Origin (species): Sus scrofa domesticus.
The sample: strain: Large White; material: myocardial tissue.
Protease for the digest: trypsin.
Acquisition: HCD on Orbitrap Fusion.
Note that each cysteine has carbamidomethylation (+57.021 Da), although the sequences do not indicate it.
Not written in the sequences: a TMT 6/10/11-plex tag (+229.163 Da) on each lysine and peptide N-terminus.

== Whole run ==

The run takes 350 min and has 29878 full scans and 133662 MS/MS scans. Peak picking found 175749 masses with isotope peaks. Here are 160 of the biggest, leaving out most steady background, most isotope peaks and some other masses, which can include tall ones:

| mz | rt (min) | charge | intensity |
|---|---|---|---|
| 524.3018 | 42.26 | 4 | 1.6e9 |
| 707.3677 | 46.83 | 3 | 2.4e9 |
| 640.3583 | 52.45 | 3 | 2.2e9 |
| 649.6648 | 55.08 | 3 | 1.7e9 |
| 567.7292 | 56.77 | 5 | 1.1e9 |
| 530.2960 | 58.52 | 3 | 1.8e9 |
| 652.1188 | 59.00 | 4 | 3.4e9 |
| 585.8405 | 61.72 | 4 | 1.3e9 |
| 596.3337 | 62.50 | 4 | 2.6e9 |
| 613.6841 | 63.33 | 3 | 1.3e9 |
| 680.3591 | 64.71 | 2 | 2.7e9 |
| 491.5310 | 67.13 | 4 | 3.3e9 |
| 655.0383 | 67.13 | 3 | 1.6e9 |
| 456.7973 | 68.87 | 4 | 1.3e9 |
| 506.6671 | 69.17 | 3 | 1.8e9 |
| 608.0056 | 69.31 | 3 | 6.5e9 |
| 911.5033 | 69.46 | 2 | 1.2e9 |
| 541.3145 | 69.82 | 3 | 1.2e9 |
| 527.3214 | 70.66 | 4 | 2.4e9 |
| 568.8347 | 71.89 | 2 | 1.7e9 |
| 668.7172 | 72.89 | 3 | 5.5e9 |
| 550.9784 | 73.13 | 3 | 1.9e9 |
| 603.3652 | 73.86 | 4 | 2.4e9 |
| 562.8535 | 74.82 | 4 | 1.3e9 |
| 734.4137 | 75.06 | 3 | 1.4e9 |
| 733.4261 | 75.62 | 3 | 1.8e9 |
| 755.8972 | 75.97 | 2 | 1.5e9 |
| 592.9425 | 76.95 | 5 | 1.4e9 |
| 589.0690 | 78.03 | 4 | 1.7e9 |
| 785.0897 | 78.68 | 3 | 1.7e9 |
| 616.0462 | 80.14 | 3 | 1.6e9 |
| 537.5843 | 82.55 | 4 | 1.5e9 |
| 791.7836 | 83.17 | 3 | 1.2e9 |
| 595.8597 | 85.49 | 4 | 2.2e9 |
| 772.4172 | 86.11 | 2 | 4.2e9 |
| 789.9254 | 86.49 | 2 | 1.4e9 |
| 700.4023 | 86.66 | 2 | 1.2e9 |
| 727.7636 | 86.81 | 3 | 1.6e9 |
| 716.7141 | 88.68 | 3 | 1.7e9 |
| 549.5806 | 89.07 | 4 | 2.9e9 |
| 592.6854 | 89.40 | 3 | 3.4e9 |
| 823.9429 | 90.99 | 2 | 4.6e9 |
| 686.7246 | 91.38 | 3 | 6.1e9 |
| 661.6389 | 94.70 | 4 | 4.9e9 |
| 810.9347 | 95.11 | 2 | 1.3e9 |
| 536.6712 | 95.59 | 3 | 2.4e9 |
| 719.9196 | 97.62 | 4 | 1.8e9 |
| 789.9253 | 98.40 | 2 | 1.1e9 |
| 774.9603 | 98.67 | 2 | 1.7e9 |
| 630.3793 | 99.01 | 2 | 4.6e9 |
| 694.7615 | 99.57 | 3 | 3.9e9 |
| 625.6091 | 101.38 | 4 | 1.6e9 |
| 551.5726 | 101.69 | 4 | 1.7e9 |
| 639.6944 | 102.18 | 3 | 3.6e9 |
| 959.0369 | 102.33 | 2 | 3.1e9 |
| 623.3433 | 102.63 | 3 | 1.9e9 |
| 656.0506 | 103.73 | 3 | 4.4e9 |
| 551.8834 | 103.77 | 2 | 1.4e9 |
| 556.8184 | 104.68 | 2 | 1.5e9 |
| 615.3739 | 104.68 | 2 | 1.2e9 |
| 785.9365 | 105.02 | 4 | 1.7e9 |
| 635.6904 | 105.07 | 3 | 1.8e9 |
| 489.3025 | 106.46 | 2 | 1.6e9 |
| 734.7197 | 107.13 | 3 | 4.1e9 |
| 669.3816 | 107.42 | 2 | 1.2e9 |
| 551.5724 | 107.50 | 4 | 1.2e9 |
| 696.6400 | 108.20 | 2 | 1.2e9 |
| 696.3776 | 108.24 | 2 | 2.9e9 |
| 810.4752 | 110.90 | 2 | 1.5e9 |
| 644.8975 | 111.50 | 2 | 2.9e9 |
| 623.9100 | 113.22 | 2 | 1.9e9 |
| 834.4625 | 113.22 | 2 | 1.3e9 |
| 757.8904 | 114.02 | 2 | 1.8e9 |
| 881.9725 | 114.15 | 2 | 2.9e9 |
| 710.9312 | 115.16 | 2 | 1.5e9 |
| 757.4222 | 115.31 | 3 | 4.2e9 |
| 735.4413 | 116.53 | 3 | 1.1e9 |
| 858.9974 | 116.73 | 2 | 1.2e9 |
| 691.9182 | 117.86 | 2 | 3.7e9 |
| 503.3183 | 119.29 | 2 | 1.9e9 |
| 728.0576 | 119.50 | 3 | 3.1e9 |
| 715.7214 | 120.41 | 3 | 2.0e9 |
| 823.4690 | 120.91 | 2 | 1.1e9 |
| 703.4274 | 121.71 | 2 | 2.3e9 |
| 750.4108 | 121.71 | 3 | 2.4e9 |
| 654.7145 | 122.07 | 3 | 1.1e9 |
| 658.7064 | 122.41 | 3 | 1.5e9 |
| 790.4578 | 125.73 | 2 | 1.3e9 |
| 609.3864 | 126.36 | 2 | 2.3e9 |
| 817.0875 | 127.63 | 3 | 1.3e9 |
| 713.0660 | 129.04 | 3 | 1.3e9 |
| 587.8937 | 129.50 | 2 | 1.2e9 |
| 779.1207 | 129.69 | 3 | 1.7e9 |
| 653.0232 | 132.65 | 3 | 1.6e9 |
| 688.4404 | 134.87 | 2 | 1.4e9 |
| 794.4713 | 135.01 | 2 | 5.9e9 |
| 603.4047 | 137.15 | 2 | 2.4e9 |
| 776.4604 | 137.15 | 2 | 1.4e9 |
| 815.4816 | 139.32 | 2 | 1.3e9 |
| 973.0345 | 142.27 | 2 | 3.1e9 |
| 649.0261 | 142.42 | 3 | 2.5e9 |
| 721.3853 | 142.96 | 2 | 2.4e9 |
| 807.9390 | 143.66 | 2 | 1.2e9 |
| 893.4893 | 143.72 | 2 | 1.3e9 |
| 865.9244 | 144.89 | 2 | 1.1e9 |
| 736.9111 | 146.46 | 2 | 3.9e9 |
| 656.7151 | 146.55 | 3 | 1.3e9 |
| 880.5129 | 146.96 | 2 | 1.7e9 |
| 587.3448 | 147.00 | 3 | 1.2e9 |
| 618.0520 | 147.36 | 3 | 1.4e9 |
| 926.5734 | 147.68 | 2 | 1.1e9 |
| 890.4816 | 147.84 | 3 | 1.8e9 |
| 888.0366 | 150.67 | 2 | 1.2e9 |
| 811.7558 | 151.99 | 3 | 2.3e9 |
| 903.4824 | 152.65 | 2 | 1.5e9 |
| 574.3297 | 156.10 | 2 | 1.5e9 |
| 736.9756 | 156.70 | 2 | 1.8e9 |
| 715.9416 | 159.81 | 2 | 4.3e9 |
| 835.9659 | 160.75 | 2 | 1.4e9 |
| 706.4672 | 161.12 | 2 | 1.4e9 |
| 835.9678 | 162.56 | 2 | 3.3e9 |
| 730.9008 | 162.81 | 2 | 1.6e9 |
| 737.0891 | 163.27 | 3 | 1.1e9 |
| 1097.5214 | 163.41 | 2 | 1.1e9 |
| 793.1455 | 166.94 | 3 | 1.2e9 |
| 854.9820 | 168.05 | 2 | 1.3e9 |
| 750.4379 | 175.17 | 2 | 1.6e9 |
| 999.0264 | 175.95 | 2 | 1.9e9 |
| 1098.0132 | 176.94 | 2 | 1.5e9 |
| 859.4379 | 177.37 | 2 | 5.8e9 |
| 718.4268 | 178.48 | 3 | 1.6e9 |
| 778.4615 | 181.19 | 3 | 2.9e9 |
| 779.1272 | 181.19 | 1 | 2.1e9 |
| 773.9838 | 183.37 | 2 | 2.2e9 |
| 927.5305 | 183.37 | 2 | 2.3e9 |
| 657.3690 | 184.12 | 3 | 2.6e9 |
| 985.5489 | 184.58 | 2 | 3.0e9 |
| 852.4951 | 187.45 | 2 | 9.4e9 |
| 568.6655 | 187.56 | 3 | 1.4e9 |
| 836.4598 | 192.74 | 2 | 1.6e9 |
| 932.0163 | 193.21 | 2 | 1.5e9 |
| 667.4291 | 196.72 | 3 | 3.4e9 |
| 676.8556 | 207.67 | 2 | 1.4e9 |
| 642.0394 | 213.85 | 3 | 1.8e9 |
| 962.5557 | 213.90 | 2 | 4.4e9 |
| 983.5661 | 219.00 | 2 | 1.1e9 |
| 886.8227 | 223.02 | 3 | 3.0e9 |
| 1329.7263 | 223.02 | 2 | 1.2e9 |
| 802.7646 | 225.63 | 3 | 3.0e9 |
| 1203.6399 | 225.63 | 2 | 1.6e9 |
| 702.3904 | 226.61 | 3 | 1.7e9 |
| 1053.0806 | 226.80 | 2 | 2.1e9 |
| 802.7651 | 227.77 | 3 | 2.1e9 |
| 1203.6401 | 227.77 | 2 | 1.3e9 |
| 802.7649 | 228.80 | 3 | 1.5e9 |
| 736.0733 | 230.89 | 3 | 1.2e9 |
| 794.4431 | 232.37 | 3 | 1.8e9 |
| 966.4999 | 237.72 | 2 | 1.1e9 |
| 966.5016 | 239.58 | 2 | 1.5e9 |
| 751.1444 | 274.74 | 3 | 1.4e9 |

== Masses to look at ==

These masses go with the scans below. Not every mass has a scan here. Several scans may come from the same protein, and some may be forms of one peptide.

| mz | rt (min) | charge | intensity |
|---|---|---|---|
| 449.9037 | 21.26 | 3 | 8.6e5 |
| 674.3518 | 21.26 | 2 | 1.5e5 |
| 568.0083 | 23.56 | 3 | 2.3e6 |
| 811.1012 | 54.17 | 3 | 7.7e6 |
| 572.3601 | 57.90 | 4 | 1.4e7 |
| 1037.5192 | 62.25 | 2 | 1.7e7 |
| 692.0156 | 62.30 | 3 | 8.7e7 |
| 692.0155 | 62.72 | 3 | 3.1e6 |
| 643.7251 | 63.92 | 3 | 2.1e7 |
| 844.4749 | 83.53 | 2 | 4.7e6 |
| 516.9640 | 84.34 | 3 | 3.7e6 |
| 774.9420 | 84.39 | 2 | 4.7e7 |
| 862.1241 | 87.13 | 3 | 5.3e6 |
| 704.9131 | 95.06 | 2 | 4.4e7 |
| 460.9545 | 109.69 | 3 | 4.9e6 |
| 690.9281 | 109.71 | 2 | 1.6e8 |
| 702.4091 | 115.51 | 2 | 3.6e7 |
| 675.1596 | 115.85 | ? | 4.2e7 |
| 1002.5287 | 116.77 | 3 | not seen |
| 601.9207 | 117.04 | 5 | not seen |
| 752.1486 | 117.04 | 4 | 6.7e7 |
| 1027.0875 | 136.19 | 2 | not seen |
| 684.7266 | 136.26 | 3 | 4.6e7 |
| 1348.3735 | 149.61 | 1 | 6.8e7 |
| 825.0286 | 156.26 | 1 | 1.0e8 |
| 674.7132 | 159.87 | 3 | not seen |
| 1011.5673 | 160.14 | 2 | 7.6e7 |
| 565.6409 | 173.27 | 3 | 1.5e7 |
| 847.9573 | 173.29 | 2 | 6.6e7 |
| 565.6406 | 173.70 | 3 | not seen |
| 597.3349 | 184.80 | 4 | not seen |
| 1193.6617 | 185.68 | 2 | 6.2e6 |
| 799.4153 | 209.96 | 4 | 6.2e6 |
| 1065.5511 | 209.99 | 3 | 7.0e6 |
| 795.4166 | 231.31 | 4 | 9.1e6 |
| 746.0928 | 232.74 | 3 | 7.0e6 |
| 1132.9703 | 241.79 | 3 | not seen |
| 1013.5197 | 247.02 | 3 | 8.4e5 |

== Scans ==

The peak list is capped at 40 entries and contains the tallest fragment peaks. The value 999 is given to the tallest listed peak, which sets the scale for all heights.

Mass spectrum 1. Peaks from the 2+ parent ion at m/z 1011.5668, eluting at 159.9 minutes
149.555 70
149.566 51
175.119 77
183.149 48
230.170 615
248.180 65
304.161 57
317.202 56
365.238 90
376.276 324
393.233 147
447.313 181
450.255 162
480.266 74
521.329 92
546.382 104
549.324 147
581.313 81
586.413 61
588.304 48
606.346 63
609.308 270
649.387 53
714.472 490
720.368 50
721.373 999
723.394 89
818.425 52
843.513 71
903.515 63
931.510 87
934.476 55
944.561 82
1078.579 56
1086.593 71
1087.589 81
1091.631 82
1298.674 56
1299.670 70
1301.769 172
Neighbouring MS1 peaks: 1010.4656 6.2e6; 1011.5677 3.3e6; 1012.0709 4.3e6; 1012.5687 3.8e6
Peptide: YGVGDPIFTEPAVAK (secure, 99%)
Source protein: Titin (A0A8D1CN76)
Explained peaks: 230.170 cleaved tag; 365.238 a1; 376.276 y1; 393.233 b1; 447.313 y2; 450.255 b2; 521.329 a3; 546.382 y3; 549.324 b3; 588.304 int(PIFTE); 606.346 b4; 714.472 y5; 721.373 b5; 818.425 b6; 843.513 y6; 903.515 a7; 931.510 b7; 944.561 y7; 1078.579 b8; 1091.631 y8; 1301.769 y10

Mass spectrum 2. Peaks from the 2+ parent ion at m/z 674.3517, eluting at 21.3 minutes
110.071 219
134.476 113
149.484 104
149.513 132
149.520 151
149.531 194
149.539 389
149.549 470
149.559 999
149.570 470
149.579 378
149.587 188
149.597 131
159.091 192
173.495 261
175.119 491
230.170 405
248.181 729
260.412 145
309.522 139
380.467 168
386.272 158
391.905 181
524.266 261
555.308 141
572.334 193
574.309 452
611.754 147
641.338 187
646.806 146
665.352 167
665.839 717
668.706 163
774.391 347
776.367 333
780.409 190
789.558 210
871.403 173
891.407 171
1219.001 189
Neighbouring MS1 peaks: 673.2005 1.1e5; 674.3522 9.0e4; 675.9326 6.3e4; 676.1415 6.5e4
Peptide: RADSDNWVR (secure, 99%)
Source protein: Titin (A0A8D1CN76)
Explained peaks: 159.091 immonium W; 175.119 y1; 230.170 cleaved tag; 386.272 b1; 555.308 b3-NH3; 572.334 b3; 574.309 y4; 665.352 p-H2O++; 665.839 p-NH3++; 774.391 b5; 776.367 y6; 871.403 b6-NH3

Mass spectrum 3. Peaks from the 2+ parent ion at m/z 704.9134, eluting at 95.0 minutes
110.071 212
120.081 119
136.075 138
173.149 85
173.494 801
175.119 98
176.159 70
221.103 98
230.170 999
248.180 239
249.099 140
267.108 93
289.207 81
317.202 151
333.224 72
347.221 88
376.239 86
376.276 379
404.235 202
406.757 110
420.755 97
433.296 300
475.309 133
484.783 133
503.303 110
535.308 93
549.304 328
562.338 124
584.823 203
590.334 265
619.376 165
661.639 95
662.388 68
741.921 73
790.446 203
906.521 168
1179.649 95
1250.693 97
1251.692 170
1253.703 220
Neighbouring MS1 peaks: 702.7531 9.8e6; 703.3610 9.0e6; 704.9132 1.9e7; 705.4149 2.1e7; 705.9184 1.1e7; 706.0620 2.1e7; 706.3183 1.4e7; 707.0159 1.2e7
Peptide: SSVSLSWGK (secure, 99%)
Source protein: Titin (A0A8D1CN76)
Explained peaks: 230.170 cleaved tag; 289.207 a1; 317.202 b1; 376.239 a2; 376.276 y1; 404.235 b2; 433.296 y2; 475.309 a3; 503.303 b3; 562.338 a4; 590.334 b4; 619.376 y3; 790.446 b6; 906.521 y6

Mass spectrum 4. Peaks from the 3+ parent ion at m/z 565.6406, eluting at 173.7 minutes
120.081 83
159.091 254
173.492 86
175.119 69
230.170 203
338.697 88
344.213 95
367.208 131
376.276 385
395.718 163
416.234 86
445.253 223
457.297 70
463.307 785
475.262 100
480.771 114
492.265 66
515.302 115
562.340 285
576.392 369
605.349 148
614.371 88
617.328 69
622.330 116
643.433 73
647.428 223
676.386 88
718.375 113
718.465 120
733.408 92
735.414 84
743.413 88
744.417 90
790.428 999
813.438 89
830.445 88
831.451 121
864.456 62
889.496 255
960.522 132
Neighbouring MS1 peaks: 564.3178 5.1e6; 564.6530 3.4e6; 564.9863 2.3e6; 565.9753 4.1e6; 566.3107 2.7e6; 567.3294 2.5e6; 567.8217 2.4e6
Peptide: NLCTLELFSVNR (secure, 99%)
Source protein: Titin (A0A8D1CN76)
Explained peaks: 120.081 immonium F; 175.119 y1; 230.170 cleaved tag; 344.213 b1; 457.297 b2; 475.262 y4; 617.328 b3; 622.330 y5; 718.375 b4; 735.414 y6; 864.456 y7; 960.522 y8-NH3
Likely co-fragmented peptide: ADVVESWIGEK (3+, m/z 564.32): 376.276 y1; 416.234 b2; 515.302 b3; 562.340 y3; 614.371 b4; 743.413 b5; 830.445 b6

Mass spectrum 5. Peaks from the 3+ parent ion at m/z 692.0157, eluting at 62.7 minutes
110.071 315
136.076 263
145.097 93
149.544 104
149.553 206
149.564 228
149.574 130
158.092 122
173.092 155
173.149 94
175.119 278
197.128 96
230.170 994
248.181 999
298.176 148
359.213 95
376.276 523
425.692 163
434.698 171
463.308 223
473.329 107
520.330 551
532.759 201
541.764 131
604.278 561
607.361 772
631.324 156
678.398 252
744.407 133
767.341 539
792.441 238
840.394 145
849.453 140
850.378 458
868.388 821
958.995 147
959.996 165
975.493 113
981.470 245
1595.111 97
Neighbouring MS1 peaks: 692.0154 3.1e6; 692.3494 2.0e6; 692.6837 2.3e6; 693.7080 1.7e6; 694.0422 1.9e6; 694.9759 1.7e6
Peptide: DSGDYTITAENASGSK (secure, 99%)
Source protein: Titin (A0A8D1CN76)
Explained peaks: 136.076 immonium Y; 145.097 int(TA-CO); 173.092 int(TA); 230.170 cleaved tag; 376.276 y1; 463.308 y2; 520.330 y3; 604.278 b4; 607.361 y4; 678.398 y5; 767.341 b5; 792.441 y6; 840.394 a6; 850.378 b6-H2O; 868.388 b6; 975.493 y8-NH3; 981.470 b7

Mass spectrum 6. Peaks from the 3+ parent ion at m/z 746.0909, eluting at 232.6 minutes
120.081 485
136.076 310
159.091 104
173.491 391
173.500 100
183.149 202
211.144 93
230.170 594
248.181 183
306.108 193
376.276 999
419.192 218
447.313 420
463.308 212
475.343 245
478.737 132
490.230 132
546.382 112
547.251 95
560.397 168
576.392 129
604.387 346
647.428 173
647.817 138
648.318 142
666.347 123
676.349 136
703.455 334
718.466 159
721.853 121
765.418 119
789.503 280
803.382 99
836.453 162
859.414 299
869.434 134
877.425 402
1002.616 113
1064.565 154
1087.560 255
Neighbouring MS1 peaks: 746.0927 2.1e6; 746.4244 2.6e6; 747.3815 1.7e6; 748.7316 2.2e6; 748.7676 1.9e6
Peptide: PAYDGGSPIIGYLVEVK (probable, 90%)
Source protein: Titin (A0A8D1CN76)
Explained peaks: 136.076 immonium Y; 230.170 cleaved tag; 376.276 y1; 475.343 y2; 604.387 y3; 676.349 b4; 703.455 y4; 859.414 b7-H2O; 877.425 b7; 1087.560 b9

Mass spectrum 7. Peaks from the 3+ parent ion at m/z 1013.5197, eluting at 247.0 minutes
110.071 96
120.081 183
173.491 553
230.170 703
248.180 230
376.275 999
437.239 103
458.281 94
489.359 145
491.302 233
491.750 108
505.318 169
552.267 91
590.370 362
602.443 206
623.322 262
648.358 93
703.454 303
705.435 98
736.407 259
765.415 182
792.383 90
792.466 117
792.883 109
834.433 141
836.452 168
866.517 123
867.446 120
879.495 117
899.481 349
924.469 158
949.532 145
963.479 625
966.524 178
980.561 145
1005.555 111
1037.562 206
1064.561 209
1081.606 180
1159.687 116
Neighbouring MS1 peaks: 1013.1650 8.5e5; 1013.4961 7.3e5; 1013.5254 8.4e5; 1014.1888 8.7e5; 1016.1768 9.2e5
Peptide: AM[Oxidation]LSWEPPLEDGGSEITNYIVDK (probable, 90%)
Source protein: Titin (A0A8D1CN76)
Explained peaks: 230.170 cleaved tag; 376.275 y1; 437.239 int(EPPL); 491.302 y2; 552.267 int(PPLED); 590.370 y3; 648.358 b4; 703.454 y4; 834.433 b5; 866.517 y5; 899.481 b6-CH4SO; 963.479 b6; 980.561 y6; 1081.606 y7

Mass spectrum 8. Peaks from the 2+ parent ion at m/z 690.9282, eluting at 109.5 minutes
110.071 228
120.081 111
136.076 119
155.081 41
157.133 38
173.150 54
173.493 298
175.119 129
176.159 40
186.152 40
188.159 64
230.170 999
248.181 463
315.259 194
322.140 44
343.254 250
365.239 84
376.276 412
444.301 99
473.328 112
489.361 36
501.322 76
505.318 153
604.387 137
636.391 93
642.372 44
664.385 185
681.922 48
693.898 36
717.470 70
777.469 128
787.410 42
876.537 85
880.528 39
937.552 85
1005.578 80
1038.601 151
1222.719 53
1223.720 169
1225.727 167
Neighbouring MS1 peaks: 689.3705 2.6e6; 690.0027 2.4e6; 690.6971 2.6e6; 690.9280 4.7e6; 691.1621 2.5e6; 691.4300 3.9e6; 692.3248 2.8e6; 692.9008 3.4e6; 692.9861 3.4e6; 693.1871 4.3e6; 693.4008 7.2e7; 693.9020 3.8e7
Peptide: LTGYIVEK (outside chance, 35%); or ITGYLVEK (outside chance, 30%); or ITGYIVEK (outside chance, 30%)
Source protein: Titin (A0A8D1CN76)
Explained peaks, assuming the first: 136.076 immonium Y; 230.170 cleaved tag; 315.259 a1; 322.140 int(TGY); 343.254 b1; 376.276 y1; 444.301 b2; 473.328 a3; 501.322 b3; 505.318 y2; 604.387 y3; 636.391 a4; 664.385 b4; 681.922 p-H2O++; 717.470 y4; 777.469 b5; 876.537 b6; 880.528 y5; 937.552 y6; 1005.578 b7; 1038.601 y7

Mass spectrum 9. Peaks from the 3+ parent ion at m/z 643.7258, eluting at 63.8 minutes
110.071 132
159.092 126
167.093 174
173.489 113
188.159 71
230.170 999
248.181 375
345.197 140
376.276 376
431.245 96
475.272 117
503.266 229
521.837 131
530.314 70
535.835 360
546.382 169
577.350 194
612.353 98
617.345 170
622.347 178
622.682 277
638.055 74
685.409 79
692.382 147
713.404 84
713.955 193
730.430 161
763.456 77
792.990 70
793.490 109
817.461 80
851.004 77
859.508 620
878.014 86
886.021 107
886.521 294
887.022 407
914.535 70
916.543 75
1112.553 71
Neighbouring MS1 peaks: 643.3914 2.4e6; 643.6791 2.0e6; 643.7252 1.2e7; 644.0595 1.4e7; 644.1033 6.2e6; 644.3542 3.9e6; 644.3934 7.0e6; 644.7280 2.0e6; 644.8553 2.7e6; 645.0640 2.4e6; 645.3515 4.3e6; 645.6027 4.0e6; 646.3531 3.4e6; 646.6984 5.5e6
Peptide: DGTPLKPSEGIK (secure, 99%)
Source protein: Titin (A0A8D1CN76)
Explained peaks: 230.170 cleaved tag; 345.197 b1; 376.276 y1; 475.272 a3; 503.266 b3; 535.835 b6++; 546.382 y3; 638.055 p-NH3+++; 685.409 a5; 713.404 b5; 713.955 y9++; 792.990 y11++; 793.490 y11++ isotope; 859.508 y6

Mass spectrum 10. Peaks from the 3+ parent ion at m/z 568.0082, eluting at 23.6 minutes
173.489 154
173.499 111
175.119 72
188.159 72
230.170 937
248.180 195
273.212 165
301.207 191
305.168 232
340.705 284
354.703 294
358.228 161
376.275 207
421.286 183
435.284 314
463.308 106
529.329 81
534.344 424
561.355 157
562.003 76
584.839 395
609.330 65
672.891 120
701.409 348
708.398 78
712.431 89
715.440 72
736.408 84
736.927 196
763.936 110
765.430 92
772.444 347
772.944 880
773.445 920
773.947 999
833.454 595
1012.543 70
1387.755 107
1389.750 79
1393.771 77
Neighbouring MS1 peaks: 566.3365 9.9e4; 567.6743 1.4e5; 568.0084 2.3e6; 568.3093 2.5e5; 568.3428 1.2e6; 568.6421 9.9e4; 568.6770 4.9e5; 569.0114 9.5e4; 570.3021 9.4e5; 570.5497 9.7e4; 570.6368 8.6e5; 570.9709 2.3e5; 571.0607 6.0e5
Peptide: AGPGKPSDASK (secure, 99%)
Source protein: Titin (A0A8D1CN76)
Explained peaks: 230.170 cleaved tag; 273.212 a1; 301.207 b1; 358.228 b2; 376.275 y1; 435.284 b5++; 463.308 y2; 534.344 y3; 562.003 p-H2O+++; 584.839 b8++; 672.891 y9++; 701.409 y10++; 736.408 y5; 833.454 y6

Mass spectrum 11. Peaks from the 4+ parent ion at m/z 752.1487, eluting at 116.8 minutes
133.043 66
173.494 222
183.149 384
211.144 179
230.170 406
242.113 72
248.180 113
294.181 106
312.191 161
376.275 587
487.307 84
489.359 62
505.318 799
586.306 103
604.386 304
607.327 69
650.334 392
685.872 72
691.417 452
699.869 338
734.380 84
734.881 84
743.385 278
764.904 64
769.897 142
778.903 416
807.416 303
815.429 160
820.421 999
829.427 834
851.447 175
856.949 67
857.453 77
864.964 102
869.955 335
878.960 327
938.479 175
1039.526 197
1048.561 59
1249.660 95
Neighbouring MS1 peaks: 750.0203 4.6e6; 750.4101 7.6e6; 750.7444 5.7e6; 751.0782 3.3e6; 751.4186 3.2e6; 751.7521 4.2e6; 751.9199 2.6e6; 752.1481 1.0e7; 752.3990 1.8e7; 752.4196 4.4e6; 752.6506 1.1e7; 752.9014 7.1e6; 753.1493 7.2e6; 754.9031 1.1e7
Peptide: ETSRPNWAQVSATVPITSCSVEK (secure, 99%)
Source protein: Titin (A0A8D1CN76)
Explained peaks: 133.043 immonium C(cam); 183.149 int(PI-CO); 211.144 int(PI); 230.170 cleaved tag; 294.181 y3-NH3++; 312.191 int(PIT); 376.275 y1; 487.307 y2-H2O; 505.318 y2; 586.306 b8++; 604.386 y3; 650.334 b9++; 691.417 y4; 699.869 b10++; 734.380 b11-H2O++; 734.881 b11-H2O++ isotope; 743.385 b11++; 769.897 b12-H2O++; 778.903 b12++; 829.427 b13++; 851.447 y5; 869.955 b14-H2O++; 878.960 b14++; 938.479 y6; 1039.526 y7; 1249.660 y9

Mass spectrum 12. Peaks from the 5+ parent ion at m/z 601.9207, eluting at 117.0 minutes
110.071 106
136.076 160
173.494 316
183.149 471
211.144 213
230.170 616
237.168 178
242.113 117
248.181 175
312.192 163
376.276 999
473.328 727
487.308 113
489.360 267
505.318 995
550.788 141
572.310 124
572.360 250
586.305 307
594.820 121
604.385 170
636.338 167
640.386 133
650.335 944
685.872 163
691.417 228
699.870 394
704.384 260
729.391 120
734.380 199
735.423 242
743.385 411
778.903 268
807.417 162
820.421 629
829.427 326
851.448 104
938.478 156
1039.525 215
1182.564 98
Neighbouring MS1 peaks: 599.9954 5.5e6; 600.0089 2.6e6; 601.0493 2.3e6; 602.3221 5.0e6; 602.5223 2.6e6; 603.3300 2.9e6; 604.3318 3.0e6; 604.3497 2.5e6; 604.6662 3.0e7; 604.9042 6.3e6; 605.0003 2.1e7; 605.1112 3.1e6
The same neutral mass as scan 11, in a different charge state and at about the same time. Shared peaks include that scan's b13++, y1, y2, y3, y4, y5, y6 and y7.
Peptide: ETSRPNWAQVSATVPITSCSVEK (secure, 99%)
Source protein: Titin (A0A8D1CN76)
Explained peaks: 183.149 int(PI-CO); 211.144 int(PI); 230.170 cleaved tag; 312.192 int(PIT); 376.276 y1; 487.308 y2-H2O; 505.318 y2; 550.788 b7++; 586.305 b8++; 604.385 y3; 650.335 b9++; 691.417 y4; 699.870 b10++; 734.380 b11-H2O++; 743.385 b11++; 778.903 b12++; 829.427 b13++; 851.448 y5; 938.478 y6; 1039.525 y7

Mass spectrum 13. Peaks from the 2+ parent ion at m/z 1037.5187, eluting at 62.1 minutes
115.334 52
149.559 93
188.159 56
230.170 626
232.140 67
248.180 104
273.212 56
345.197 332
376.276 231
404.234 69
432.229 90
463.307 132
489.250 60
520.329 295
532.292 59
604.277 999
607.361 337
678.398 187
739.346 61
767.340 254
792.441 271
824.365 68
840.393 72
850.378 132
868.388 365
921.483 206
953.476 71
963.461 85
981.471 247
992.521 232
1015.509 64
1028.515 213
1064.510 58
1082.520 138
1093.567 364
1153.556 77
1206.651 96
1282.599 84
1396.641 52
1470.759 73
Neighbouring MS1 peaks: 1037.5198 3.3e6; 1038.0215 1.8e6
Same neutral mass as scan 5, in a different charge state. The peaks in common include scan 5's b6, b7, y1, y2, y3, y4, y5 and y6.
Peptide: DSGDYTITAENASGSK (secure, 99%)
Source protein: Titin (A0A8D1CN76)
Explained peaks: 230.170 cleaved tag; 345.197 b1; 376.276 y1; 404.234 a2; 432.229 b2; 463.307 y2; 489.250 b3; 520.329 y3; 604.277 b4; 607.361 y4; 678.398 y5; 739.346 a5; 767.340 b5; 792.441 y6; 840.393 a6; 850.378 b6-H2O; 868.388 b6; 921.483 y7; 953.476 a7; 963.461 b7-H2O; 981.471 b7; 992.521 y8; 1028.515 p-H2O++; 1064.510 b8-H2O; 1082.520 b8; 1093.567 y9; 1153.556 b9; 1206.651 y10; 1282.599 b10; 1396.641 b11; 1470.759 y12

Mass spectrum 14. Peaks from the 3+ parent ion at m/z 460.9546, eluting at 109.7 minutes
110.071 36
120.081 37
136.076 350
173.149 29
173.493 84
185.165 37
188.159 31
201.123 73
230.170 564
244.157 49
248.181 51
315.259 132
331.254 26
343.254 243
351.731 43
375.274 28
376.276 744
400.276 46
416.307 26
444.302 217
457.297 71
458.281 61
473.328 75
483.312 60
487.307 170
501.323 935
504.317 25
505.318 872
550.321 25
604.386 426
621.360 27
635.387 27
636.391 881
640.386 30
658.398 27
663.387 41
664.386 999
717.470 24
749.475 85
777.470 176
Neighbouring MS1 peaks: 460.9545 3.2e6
Peptide: LTGYIVEK (outside chance, 35%); or ITGYLVEK (outside chance, 30%); or ITGYIVEK (outside chance, 30%)
Source protein: Titin (A0A8D1CN76)
Explained peaks, assuming the first: 136.076 immonium Y; 230.170 cleaved tag; 244.157 y2-H2O++; 315.259 a1; 343.254 b1; 376.276 y1; 416.307 a2; 444.302 b2; 473.328 a3; 483.312 b3-H2O; 487.307 y2-H2O; 501.323 b3; 505.318 y2; 604.386 y3; 636.391 a4; 664.386 b4; 717.470 y4; 749.475 a5; 777.470 b5

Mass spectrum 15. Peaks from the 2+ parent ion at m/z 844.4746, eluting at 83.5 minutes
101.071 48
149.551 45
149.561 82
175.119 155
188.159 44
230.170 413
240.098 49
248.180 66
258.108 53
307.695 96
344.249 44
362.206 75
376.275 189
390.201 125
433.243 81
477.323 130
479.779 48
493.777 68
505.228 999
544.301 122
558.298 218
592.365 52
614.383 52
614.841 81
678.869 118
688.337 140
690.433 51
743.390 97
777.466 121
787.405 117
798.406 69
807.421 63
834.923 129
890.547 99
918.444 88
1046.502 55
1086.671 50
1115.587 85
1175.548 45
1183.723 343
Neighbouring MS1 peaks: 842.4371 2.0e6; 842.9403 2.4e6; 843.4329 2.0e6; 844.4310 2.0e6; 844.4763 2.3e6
Peptide: CDPPVISNVTK (secure, 99%)
Source protein: Titin (A0A8D1CN76)
Explained peaks: 230.170 cleaved tag; 362.206 a1; 376.275 y1; 390.201 b1; 477.323 y2; 505.228 b2; 592.365 y9++; 690.433 y4; 777.466 y5; 798.406 b5; 890.547 y6; 1086.671 y8; 1183.723 y9
Likely co-fragmented peptide: RLDVEGSELQEQMVEQQQR (3+, m/z 844.43): 175.119 y1; 614.383 b3; 688.337 y5; 787.405 y6; 918.444 y7; 1046.502 y8; 1115.587 b8; 1175.548 y9

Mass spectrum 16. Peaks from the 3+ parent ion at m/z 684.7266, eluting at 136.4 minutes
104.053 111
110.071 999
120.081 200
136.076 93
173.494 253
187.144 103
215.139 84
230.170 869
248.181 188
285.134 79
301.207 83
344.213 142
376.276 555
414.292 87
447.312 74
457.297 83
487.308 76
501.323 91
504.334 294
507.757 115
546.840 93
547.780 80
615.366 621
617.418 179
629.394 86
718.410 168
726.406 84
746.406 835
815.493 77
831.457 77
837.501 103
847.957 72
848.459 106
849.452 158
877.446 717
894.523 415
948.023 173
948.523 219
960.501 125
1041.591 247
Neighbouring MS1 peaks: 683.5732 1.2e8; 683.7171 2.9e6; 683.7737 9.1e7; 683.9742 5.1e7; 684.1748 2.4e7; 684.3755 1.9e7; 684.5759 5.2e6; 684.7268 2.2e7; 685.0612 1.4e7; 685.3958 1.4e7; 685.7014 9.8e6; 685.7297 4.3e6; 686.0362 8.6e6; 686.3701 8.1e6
Peptide: NLCTLELFSVNRK (probable, 90%)
Source protein: Titin (A0A8D1CN76)
Explained peaks: 120.081 immonium F; 230.170 cleaved tag; 344.213 b1; 376.276 y1; 457.297 b2; 546.840 y7++; 629.394 y3-NH3; 815.493 y5-NH3; 831.457 b5; 960.501 b6
Likely co-fragmented peptide: ALSNMMHFGGYIQK (3+, m/z 685.70): 414.292 b2; 501.323 b3; 504.334 y2; 615.366 b4; 617.418 y3; 746.406 b5; 837.501 y5; 877.446 b6; 894.523 y6; 1041.591 y7

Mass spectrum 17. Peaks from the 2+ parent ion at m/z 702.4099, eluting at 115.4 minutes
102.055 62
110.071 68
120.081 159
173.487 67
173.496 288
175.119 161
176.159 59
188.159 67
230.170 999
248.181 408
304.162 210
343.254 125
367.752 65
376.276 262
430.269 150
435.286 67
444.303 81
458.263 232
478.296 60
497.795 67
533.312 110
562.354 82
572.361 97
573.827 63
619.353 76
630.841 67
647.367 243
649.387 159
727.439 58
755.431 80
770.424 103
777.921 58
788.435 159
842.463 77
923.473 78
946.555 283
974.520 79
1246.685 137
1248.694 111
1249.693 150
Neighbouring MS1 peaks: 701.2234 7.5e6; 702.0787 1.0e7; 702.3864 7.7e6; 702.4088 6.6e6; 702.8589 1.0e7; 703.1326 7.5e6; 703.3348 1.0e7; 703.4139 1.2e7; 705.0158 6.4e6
Peptide: PMPTVSWK (secure, 98%)
Source protein: Titin (A0A8D1CN76)
Explained peaks: 230.170 cleaved tag; 376.276 y1; 430.269 a2; 458.263 b2; 562.354 y2; 649.387 y3; 727.439 a5; 755.431 b5; 842.463 b6; 946.555 y6

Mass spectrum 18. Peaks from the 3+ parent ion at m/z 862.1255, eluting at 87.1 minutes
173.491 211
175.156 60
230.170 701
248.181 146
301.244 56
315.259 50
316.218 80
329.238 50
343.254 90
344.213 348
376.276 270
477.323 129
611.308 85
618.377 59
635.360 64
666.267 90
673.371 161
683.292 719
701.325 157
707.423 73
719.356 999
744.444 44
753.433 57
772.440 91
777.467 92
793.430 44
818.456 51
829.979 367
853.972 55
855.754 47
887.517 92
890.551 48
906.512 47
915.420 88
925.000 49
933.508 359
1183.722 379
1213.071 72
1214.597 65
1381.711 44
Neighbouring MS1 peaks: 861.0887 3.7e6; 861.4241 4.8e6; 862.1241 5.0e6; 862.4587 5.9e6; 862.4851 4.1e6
Compared with scan 15, the neutral mass is about 896.42 Da heavier. Shared peaks include that scan's y1, y2, y5, y6 and y9.
Peptide: NPYDPPGRCDPPVISNVTK (probable, 90%)
Source protein: Titin (A0A8D1CN76)
Explained peaks: 230.170 cleaved tag; 316.218 a1; 344.213 b1; 376.276 y1; 477.323 y2; 683.292 int(PPGRCD); 701.325 b10++; 719.356 b4; 777.467 y5; 890.551 y6; 925.000 y15-NH3++; 933.508 y15++; 1183.722 y9
Likely co-fragmented peptide: LYESALAENQK (2+, m/z 862.48): 618.377 y3; 635.360 b3; 793.430 b5; 818.456 y5; 906.512 b6; 1381.711 y10

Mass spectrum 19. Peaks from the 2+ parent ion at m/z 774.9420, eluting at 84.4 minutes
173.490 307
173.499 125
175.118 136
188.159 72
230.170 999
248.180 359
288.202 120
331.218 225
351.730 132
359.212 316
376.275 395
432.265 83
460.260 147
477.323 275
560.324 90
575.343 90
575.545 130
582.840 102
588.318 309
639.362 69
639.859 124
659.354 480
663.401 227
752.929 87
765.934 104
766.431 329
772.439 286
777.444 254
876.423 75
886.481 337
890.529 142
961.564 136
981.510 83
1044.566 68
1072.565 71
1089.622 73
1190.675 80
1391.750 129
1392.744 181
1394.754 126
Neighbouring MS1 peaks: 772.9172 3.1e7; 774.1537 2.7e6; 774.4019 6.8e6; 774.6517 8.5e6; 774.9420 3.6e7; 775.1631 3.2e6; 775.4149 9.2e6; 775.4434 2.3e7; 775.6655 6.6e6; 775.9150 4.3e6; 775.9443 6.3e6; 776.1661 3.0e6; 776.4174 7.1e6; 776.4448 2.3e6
Peptide: ETQALNWTK (secure, 99%)
Source protein: Titin (A0A8D1CN76)
Explained peaks: 230.170 cleaved tag; 331.218 a1; 359.212 b1; 376.275 y1; 432.265 a2; 460.260 b2; 477.323 y2; 560.324 a3; 588.318 b3; 659.354 b4; 663.401 y3; 765.934 p-H2O++; 766.431 p-NH3++; 772.439 b5; 777.444 y4; 886.481 b6; 890.529 y5; 961.564 y6; 1044.566 a7; 1072.565 b7; 1089.622 y7; 1190.675 y8

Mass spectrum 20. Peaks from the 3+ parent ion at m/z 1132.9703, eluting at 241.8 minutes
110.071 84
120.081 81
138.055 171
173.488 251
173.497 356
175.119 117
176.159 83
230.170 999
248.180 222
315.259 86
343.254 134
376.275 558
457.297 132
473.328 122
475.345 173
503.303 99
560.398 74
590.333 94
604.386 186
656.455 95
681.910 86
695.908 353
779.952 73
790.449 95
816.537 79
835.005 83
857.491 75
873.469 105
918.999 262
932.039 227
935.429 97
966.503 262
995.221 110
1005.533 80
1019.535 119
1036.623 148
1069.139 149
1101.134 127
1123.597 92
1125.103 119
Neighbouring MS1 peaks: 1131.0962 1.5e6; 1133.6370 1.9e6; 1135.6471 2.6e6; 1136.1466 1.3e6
Compared with scan 6, the neutral mass is about 1160.64 Da heavier. The peaks in common include scan 6's y1, y2 and y3.
Peptide: SSVSLSWGKPAYDGGSPIIGYLVEVK (probable, 90%)
Source protein: Titin (A0A8D1CN76)
Explained peaks: 230.170 cleaved tag; 376.275 y1; 475.345 y2; 503.303 b3; 590.333 b4; 604.386 y3; 695.908 b9++; 779.952 b11++; 790.449 b6; 816.537 y5; 918.999 b13++; 1019.535 b16++; 1036.623 y7

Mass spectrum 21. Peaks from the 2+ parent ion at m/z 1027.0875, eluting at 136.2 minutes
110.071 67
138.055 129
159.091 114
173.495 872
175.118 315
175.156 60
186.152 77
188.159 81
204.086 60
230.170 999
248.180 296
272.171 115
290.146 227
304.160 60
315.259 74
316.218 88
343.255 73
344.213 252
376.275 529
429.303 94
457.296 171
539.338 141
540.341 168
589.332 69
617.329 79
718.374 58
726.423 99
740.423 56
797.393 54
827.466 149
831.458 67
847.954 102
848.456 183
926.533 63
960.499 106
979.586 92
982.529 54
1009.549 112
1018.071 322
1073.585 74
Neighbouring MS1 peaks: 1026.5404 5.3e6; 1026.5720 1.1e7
Peptide: NLCTLELFSVNRK selected as M+1 (secure, 99%)
Source protein: Titin (A0A8D1CN76)
Explained peaks: 230.170 cleaved tag; 316.218 a1; 344.213 b1; 376.275 y1; 429.303 a2; 457.296 b2; 589.332 a3; 617.329 b3; 718.374 b4; 831.458 b5; 960.499 b6; 979.586 y6; 1018.071 p-NH3++; 1073.585 b7

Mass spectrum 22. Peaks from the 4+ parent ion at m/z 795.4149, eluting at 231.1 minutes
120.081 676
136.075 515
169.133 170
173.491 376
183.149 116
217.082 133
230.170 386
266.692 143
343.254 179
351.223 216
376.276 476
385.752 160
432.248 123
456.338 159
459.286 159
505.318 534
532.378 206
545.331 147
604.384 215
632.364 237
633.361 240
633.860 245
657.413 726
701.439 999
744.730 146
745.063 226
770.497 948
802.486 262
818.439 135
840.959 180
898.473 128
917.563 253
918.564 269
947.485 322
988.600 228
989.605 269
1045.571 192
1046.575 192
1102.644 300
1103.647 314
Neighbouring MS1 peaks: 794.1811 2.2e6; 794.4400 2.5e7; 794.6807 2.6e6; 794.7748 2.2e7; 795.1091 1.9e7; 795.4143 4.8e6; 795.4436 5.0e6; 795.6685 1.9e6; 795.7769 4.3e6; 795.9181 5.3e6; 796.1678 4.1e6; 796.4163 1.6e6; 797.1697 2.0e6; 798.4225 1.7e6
Peptide: AMLSWEPPLEDGGSEITNYIVDKR (probable, 90%)
Source protein: Titin (A0A8D1CN76)
Explained peaks: 136.075 immonium Y; 230.170 cleaved tag; 266.692 y2++; 432.248 b2; 532.378 y2; 545.331 b3; 632.364 b4; 744.730 y18+++; 745.063 y18+++ isotope; 818.439 b5; 840.959 y13++; 898.473 y14++; 947.485 b6
Likely co-fragmented peptide: LLSNLFANYAGADTPVEK (3+, m/z 794.44): 376.276 y1; 456.338 b2; 505.318 y2; 604.384 y3; 657.413 b4; 701.439 y4; 770.497 b5; 802.486 y5; 917.563 b6; 988.600 b7; 1045.571 y8; 1102.644 b8

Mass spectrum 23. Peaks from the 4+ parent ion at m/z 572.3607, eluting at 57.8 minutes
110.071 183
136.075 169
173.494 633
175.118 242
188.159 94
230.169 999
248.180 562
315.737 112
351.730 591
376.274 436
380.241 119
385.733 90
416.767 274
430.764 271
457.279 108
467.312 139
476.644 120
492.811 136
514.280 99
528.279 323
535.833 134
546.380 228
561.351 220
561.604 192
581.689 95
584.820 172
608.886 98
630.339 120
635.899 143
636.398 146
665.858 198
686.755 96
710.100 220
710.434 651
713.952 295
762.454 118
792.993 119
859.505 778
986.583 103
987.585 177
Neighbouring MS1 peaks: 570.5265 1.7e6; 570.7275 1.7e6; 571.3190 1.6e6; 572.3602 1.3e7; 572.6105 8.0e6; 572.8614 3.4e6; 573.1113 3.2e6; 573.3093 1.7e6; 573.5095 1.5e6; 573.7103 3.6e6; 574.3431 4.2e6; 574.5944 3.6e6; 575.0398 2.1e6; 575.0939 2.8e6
Compared with scan 9, the neutral mass is about 357.26 Da heavier. Shared peaks include that scan's y1, y3, y6, y9++ and y11++.
Peptide: KDGTPLKPSEGIK (secure, 99%)
Source protein: Titin (A0A8D1CN76)
Explained peaks: 230.169 cleaved tag; 351.730 b2++; 376.274 y1; 380.241 b3++; 430.764 b4++; 476.644 b7+++; 535.833 b6++; 546.380 y3; 608.886 y7++; 713.952 y9++; 762.454 y5; 792.993 y11++; 859.505 y6

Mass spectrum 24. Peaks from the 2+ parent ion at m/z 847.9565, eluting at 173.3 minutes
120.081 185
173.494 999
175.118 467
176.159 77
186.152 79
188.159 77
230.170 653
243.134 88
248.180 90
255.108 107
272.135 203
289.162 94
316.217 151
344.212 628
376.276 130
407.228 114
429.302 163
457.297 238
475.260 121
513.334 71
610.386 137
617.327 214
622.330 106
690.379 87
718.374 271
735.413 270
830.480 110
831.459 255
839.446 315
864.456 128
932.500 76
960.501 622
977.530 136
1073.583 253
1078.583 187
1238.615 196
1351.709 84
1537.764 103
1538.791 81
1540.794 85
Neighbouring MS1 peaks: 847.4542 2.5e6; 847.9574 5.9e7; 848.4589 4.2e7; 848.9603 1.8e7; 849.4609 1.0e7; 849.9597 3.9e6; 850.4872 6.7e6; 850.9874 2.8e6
The same neutral mass as scan 4, in a different charge state and at about the same time. The peaks in common include that scan's b2, b3, b4, y1, y4, y5, y6 and y7.
Peptide: NLCTLELFSVNR (secure, 99%)
Source protein: Titin (A0A8D1CN76)
Explained peaks: 120.081 immonium F; 175.118 y1; 230.170 cleaved tag; 243.134 int(LE); 272.135 y2-NH3; 289.162 y2; 316.217 a1; 344.212 b1; 429.302 a2; 457.297 b2; 475.260 y4; 617.327 b3; 622.330 y5; 690.379 a4; 718.374 b4; 735.413 y6; 831.459 b5; 839.446 p-NH3++; 864.456 y7; 932.500 a6; 960.501 b6; 1073.583 b7; 1078.583 y9; 1238.615 y10; 1351.709 y11

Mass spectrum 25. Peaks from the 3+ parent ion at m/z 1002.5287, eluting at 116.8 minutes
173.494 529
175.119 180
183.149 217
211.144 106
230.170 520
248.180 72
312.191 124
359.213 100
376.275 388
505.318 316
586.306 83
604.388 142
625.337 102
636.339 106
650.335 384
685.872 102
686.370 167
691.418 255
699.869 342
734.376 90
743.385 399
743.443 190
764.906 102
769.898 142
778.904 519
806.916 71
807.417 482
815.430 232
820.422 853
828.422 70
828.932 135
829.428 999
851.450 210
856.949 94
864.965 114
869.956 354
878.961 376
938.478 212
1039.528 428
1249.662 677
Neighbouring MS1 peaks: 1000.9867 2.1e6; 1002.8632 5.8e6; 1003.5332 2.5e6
Same neutral mass as scan 11, in a different charge state and at about the same time. Recurring here: scan 11's y1, y2, y3, y4, y5, y6, y7 and y9.
Peptide: ETSRPNWAQVSATVPITSCSVEK (secure, 99%)
Source protein: Titin (A0A8D1CN76)
Explained peaks: 183.149 int(PI-CO); 211.144 int(PI); 230.170 cleaved tag; 312.191 int(PIT); 359.213 b1; 376.275 y1; 505.318 y2; 586.306 b8++; 604.388 y3; 625.337 y9++; 650.335 b9++; 686.370 b4-NH3; 691.418 y4; 699.869 b10++; 734.376 b11-H2O++; 743.385 b11++; 769.898 b12-H2O++; 778.904 b12++; 820.422 b13-H2O++; 829.428 b13++; 851.450 y5; 869.956 b14-H2O++; 878.961 b14++; 938.478 y6; 1039.528 y7; 1249.662 y9

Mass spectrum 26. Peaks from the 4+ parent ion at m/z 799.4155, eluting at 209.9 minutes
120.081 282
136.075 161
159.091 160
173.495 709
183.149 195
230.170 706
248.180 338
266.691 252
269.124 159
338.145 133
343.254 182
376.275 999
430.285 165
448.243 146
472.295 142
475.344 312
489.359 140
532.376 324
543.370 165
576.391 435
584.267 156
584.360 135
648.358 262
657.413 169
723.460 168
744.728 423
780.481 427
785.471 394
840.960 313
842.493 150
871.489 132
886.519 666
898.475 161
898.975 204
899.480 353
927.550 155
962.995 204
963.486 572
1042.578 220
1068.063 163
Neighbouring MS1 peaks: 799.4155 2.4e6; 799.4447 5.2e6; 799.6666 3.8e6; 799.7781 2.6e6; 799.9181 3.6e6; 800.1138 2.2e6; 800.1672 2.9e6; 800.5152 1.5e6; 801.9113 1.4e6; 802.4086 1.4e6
Relative to scan 22, the neutral mass is about 16.00 Da heavier. Shared peaks include scan 22's y2, y2++, y13++, y14++ and y18+++. Moved by the same mass: that scan's b2 to 448.243, b4 to 648.358, b6 to 963.486.
Peptide: AM[Oxidation]LSWEPPLEDGGSEITNYIVDKR (probable, 90%)
Source protein: Titin (A0A8D1CN76)
Explained peaks: 136.075 immonium Y; 159.091 immonium W; 230.170 cleaved tag; 266.691 y2++; 430.285 y5++; 448.243 b2; 532.376 y2; 584.360 b4-CH4SO; 648.358 b4; 744.728 y18+++; 840.960 y13++; 898.475 y14++; 898.975 y14++ isotope; 899.480 b6-CH4SO; 962.995 y15++; 963.486 b6; 1068.063 y17++

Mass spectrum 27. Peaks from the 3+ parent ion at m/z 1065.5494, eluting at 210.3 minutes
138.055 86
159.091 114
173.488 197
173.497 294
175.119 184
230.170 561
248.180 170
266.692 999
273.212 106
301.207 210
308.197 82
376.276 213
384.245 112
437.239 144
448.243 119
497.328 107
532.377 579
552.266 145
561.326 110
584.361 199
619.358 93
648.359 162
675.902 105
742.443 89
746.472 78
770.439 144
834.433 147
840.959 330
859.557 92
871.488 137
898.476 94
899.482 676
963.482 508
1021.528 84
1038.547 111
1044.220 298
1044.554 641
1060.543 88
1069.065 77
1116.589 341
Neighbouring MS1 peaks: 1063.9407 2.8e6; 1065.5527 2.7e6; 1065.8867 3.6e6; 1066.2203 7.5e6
The same neutral mass as scan 26, at another charge and at about the same time. Recurring here: that scan's b2, b4, b6, y2, y2++, y13++ and y14++.
Peptide: AM[Oxidation]LSWEPPLEDGGSEITNYIVDKR (secure, 99%)
Source protein: Titin (A0A8D1CN76)
Explained peaks: 159.091 immonium W; 175.119 y1; 230.170 cleaved tag; 266.692 y2++; 273.212 a1; 301.207 b1; 308.197 int(PPL); 384.245 b2-CH4SO; 437.239 int(EPPL); 448.243 b2; 497.328 b3-CH4SO; 532.377 y2; 552.266 int(PPLED); 561.326 b3; 584.361 b4-CH4SO; 619.358 y8++; 648.359 b4; 675.902 y9++; 746.472 y4; 770.439 b5-CH4SO; 834.433 b5; 840.959 y13++; 859.557 y5; 898.476 y14++; 899.482 b6-CH4SO; 963.482 b6; 1044.220 p-CH4SO+++; 1044.554 p-CH4SO+++ isotope; 1060.543 b7; 1116.589 y18++

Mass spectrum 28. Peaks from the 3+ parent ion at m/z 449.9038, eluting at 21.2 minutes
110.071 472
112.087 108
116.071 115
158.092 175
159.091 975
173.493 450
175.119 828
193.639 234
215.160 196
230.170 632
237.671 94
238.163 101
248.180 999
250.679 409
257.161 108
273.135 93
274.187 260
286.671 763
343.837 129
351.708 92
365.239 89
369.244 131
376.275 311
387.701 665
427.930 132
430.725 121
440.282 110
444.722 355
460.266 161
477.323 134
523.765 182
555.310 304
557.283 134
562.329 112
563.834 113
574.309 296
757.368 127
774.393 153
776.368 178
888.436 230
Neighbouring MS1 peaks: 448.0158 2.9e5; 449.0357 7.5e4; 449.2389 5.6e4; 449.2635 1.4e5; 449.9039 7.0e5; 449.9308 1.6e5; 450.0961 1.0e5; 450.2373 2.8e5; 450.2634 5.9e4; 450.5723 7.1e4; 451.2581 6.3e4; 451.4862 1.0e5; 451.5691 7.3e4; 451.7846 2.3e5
Same neutral mass as scan 2, at another charge and at about the same time. Recurring here: that scan's b5, y1, y4 and y6.
Peptide: RADSDNWVR (secure, 99%)
Source protein: Titin (A0A8D1CN76)
Explained peaks: 112.087 immonium R-NH3; 158.092 y1-NH3; 159.091 immonium W; 175.119 y1; 193.639 b1++; 230.170 cleaved tag; 257.161 y2-NH3; 274.187 y2; 286.671 b3++; 387.701 b5++; 440.282 b2-NH3; 444.722 b6++; 460.266 y3; 555.310 b3-NH3; 557.283 y4-NH3; 574.309 y4; 757.368 b5-NH3; 774.393 b5; 776.368 y6; 888.436 b6

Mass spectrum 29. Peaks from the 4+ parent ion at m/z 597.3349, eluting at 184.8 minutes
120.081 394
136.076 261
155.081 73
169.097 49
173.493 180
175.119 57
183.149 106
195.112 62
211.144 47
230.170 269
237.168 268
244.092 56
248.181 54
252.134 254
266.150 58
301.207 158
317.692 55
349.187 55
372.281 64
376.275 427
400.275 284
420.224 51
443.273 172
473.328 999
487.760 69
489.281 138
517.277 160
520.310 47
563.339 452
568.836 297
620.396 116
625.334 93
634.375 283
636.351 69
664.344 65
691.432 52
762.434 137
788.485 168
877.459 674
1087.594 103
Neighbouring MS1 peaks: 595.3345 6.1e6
Peptide: AVYAQDPLYPPGPPAFPK (secure, 99%)
Source protein: Titin (A0A8D1CN76)
Explained peaks: 120.081 immonium F; 136.076 immonium Y; 155.081 int(PG); 169.097 int(PA); 183.149 int(PL-CO); 195.112 int(PP); 211.144 int(PL); 230.170 cleaved tag; 237.168 y2++; 244.092 int(QD); 252.134 int(PPG); 266.150 int(PPA); 301.207 b1; 349.187 int(PPGP); 372.281 a2; 376.275 y1; 400.275 b2; 420.224 int(PGPPA); 443.273 y6++; 473.328 y2; 517.277 int(PPGPPA); 520.310 y8++; 563.339 b3; 568.836 y9++; 620.396 y3; 625.334 int(PLYPPG); 634.375 b4; 691.432 y4; 762.434 b5; 788.485 y5; 877.459 b6; 1087.594 b8

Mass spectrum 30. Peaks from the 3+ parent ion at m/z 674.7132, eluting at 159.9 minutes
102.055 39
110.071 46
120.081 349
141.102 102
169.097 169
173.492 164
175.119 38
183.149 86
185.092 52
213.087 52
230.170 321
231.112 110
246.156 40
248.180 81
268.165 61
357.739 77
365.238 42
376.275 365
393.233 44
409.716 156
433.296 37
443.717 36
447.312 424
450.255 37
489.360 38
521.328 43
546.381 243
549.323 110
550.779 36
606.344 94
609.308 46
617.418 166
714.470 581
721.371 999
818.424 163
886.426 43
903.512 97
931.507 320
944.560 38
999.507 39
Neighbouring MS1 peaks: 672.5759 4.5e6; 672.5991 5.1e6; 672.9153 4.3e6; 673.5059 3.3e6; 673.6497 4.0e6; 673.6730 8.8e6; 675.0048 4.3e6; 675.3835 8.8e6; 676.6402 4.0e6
Same neutral mass as scan 1, in a different charge state and at about the same time. Shared peaks include scan 1's b5, b6, b7, y1, y2, y3, y5 and y7.
Peptide: YGVGDPIFTEPAVAK (secure, 99%)
Source protein: Titin (A0A8D1CN76)
Explained peaks: 102.055 immonium E; 120.081 immonium F; 141.102 int(PA-CO); 169.097 int(PA); 185.092 int(DP-CO); 213.087 int(DP); 230.170 cleaved tag; 268.165 int(PAV); 357.739 y5++; 365.238 a1; 376.275 y1; 393.233 b1; 447.312 y2; 450.255 b2; 521.328 a3; 546.381 y3; 549.323 b3; 606.344 b4; 617.418 y4; 714.470 y5; 721.371 b5; 818.424 b6; 903.512 a7; 931.507 b7; 944.560 y7

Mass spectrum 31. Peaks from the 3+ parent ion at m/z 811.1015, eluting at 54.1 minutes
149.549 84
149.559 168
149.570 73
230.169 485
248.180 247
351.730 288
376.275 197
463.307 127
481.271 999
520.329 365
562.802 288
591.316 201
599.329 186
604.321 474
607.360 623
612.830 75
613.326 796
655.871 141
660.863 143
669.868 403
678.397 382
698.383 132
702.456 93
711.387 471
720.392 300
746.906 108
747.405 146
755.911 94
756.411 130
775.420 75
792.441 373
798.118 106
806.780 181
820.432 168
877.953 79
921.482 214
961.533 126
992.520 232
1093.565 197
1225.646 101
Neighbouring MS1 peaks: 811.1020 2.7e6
Relative to scan 5, this peptide measures about 357.26 Da heavier. Recurring here: that scan's y1, y2, y3, y4, y5 and y6. Moved by the same mass: scan 5's b4 to 961.533 (b5 here), b6 to 1225.646 (b7 here).
Peptide: KDSGDYTITAENASGSK (secure, 99%)
Source protein: Titin (A0A8D1CN76)
Explained peaks: 230.169 cleaved tag; 351.730 b2++; 376.275 y1; 463.307 y2; 481.271 b5++; 520.329 y3; 562.802 b6++; 604.321 b7-H2O++; 607.360 y4; 613.326 b7++; 660.863 b8-H2O++; 669.868 b8++; 678.397 y5; 702.456 b2; 711.387 b9-H2O++; 720.392 b9++; 746.906 b10-H2O++; 747.405 b10-H2O++ isotope; 755.911 b10++; 756.411 b10++ isotope; 775.420 y6-NH3; 792.441 y6; 820.432 b11++; 921.482 y7; 961.533 b5; 992.520 y8; 1093.565 y9; 1225.646 b7

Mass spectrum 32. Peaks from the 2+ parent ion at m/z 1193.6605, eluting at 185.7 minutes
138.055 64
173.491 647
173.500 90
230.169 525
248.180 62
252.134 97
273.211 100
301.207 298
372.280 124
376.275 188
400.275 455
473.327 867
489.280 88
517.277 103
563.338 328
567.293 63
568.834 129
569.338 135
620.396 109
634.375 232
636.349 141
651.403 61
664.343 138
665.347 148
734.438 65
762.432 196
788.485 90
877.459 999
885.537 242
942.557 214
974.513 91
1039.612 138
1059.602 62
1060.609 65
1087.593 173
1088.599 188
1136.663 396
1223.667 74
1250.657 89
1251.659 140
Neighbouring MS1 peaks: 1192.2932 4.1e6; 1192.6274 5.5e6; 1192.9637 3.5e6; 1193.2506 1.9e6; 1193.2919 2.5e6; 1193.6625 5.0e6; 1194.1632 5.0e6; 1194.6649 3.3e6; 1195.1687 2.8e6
The same neutral mass as scan 29, at another charge. Shared peaks include that scan's b5, b6, b8, y1, y2, y3, y5 and y9++.
Peptide: AVYAQDPLYPPGPPAFPK (secure, 99%)
Source protein: Titin (A0A8D1CN76)
Explained peaks: 230.169 cleaved tag; 252.134 int(PPG); 273.211 a1; 301.207 b1; 372.280 a2; 376.275 y1; 400.275 b2; 473.327 y2; 517.277 int(PPGPPA); 563.338 b3; 567.293 int(PGPPAF); 568.834 y9++; 569.338 y9++ isotope; 620.396 y3; 634.375 b4; 734.438 a5; 762.432 b5; 788.485 y5; 877.459 b6; 885.537 y6; 942.557 y7; 974.513 b7; 1039.612 y8; 1059.602 a8; 1060.609 a8 isotope; 1087.593 b8; 1088.599 b8 isotope; 1136.663 y9; 1250.657 b9

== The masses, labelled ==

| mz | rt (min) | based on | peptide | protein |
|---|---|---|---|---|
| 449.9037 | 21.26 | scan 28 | RADSDNWVR | Titin (A0A8D1CN76) |
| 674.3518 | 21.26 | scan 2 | RADSDNWVR | Titin (A0A8D1CN76) |
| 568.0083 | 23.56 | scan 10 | AGPGKPSDASK | Titin (A0A8D1CN76) |
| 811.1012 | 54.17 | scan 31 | KDSGDYTITAENASGSK | Titin (A0A8D1CN76) |
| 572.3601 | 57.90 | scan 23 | KDGTPLKPSEGIK | Titin (A0A8D1CN76) |
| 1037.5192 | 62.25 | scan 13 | DSGDYTITAENASGSK | Titin (A0A8D1CN76) |
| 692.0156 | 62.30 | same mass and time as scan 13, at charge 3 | DSGDYTITAENASGSK | Titin (A0A8D1CN76) |
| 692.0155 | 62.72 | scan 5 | DSGDYTITAENASGSK | Titin (A0A8D1CN76) |
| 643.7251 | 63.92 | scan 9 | DGTPLKPSEGIK | Titin (A0A8D1CN76) |
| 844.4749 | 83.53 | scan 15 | CDPPVISNVTK | Titin (A0A8D1CN76) |
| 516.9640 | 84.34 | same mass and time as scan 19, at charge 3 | ETQALNWTK | Titin (A0A8D1CN76) |
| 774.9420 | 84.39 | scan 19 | ETQALNWTK | Titin (A0A8D1CN76) |
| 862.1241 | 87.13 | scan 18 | NPYDPPGRCDPPVISNVTK | Titin (A0A8D1CN76) |
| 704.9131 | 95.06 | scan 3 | SSVSLSWGK | Titin (A0A8D1CN76) |
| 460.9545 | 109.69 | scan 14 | LTGYIVEK (I or L uncertain) | Titin (A0A8D1CN76) |
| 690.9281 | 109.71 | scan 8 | LTGYIVEK (I or L uncertain) | Titin (A0A8D1CN76) |
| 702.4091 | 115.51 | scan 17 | PMPTVSWK | Titin (A0A8D1CN76) |
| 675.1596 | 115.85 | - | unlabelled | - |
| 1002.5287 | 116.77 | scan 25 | ETSRPNWAQVSATVPITSCSVEK | Titin (A0A8D1CN76) |
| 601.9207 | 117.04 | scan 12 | ETSRPNWAQVSATVPITSCSVEK | Titin (A0A8D1CN76) |
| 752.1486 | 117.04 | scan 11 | ETSRPNWAQVSATVPITSCSVEK | Titin (A0A8D1CN76) |
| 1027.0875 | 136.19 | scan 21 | NLCTLELFSVNRK selected as M+1 | Titin (A0A8D1CN76) |
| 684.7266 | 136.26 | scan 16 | NLCTLELFSVNRK | Titin (A0A8D1CN76) |
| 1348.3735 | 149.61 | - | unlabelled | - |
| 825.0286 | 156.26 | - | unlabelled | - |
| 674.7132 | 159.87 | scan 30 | YGVGDPIFTEPAVAK | Titin (A0A8D1CN76) |
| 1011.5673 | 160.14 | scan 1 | YGVGDPIFTEPAVAK | Titin (A0A8D1CN76) |
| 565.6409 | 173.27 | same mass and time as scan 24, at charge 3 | NLCTLELFSVNR | Titin (A0A8D1CN76) |
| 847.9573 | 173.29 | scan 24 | NLCTLELFSVNR | Titin (A0A8D1CN76) |
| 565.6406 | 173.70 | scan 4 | NLCTLELFSVNR | Titin (A0A8D1CN76) |
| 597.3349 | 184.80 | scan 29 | AVYAQDPLYPPGPPAFPK | Titin (A0A8D1CN76) |
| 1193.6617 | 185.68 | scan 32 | AVYAQDPLYPPGPPAFPK | Titin (A0A8D1CN76) |
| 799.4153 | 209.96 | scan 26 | AM[Oxidation]LSWEPPLEDGGSEITNYIVDKR | Titin (A0A8D1CN76) |
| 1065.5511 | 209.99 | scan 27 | AM[Oxidation]LSWEPPLEDGGSEITNYIVDKR | Titin (A0A8D1CN76) |
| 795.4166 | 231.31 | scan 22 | AMLSWEPPLEDGGSEITNYIVDKR | Titin (A0A8D1CN76) |
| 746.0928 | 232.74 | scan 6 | PAYDGGSPIIGYLVEVK | Titin (A0A8D1CN76) |
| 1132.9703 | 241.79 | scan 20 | SSVSLSWGKPAYDGGSPIIGYLVEVK | Titin (A0A8D1CN76) |
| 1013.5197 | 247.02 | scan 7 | AM[Oxidation]LSWEPPLEDGGSEITNYIVDK | Titin (A0A8D1CN76) |

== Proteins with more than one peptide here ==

- Scans 1, 2, 3, 4, 5, 6, 7, 8, 9, 10, 11, 12, 13, 14, 15, 16, 17, 18, 19, 20, 21, 22, 23, 24, 25, 26, 27, 28, 29, 30, 31 and 32: 21 peptides of Titin (A0A8D1CN76). These scans cover residues 12920-12940, 12946-12974, 13002-13048, 13065-13098, 13116-13123, 13125-13133, 13165-13193 and 13200-13234 of its 27023 residues.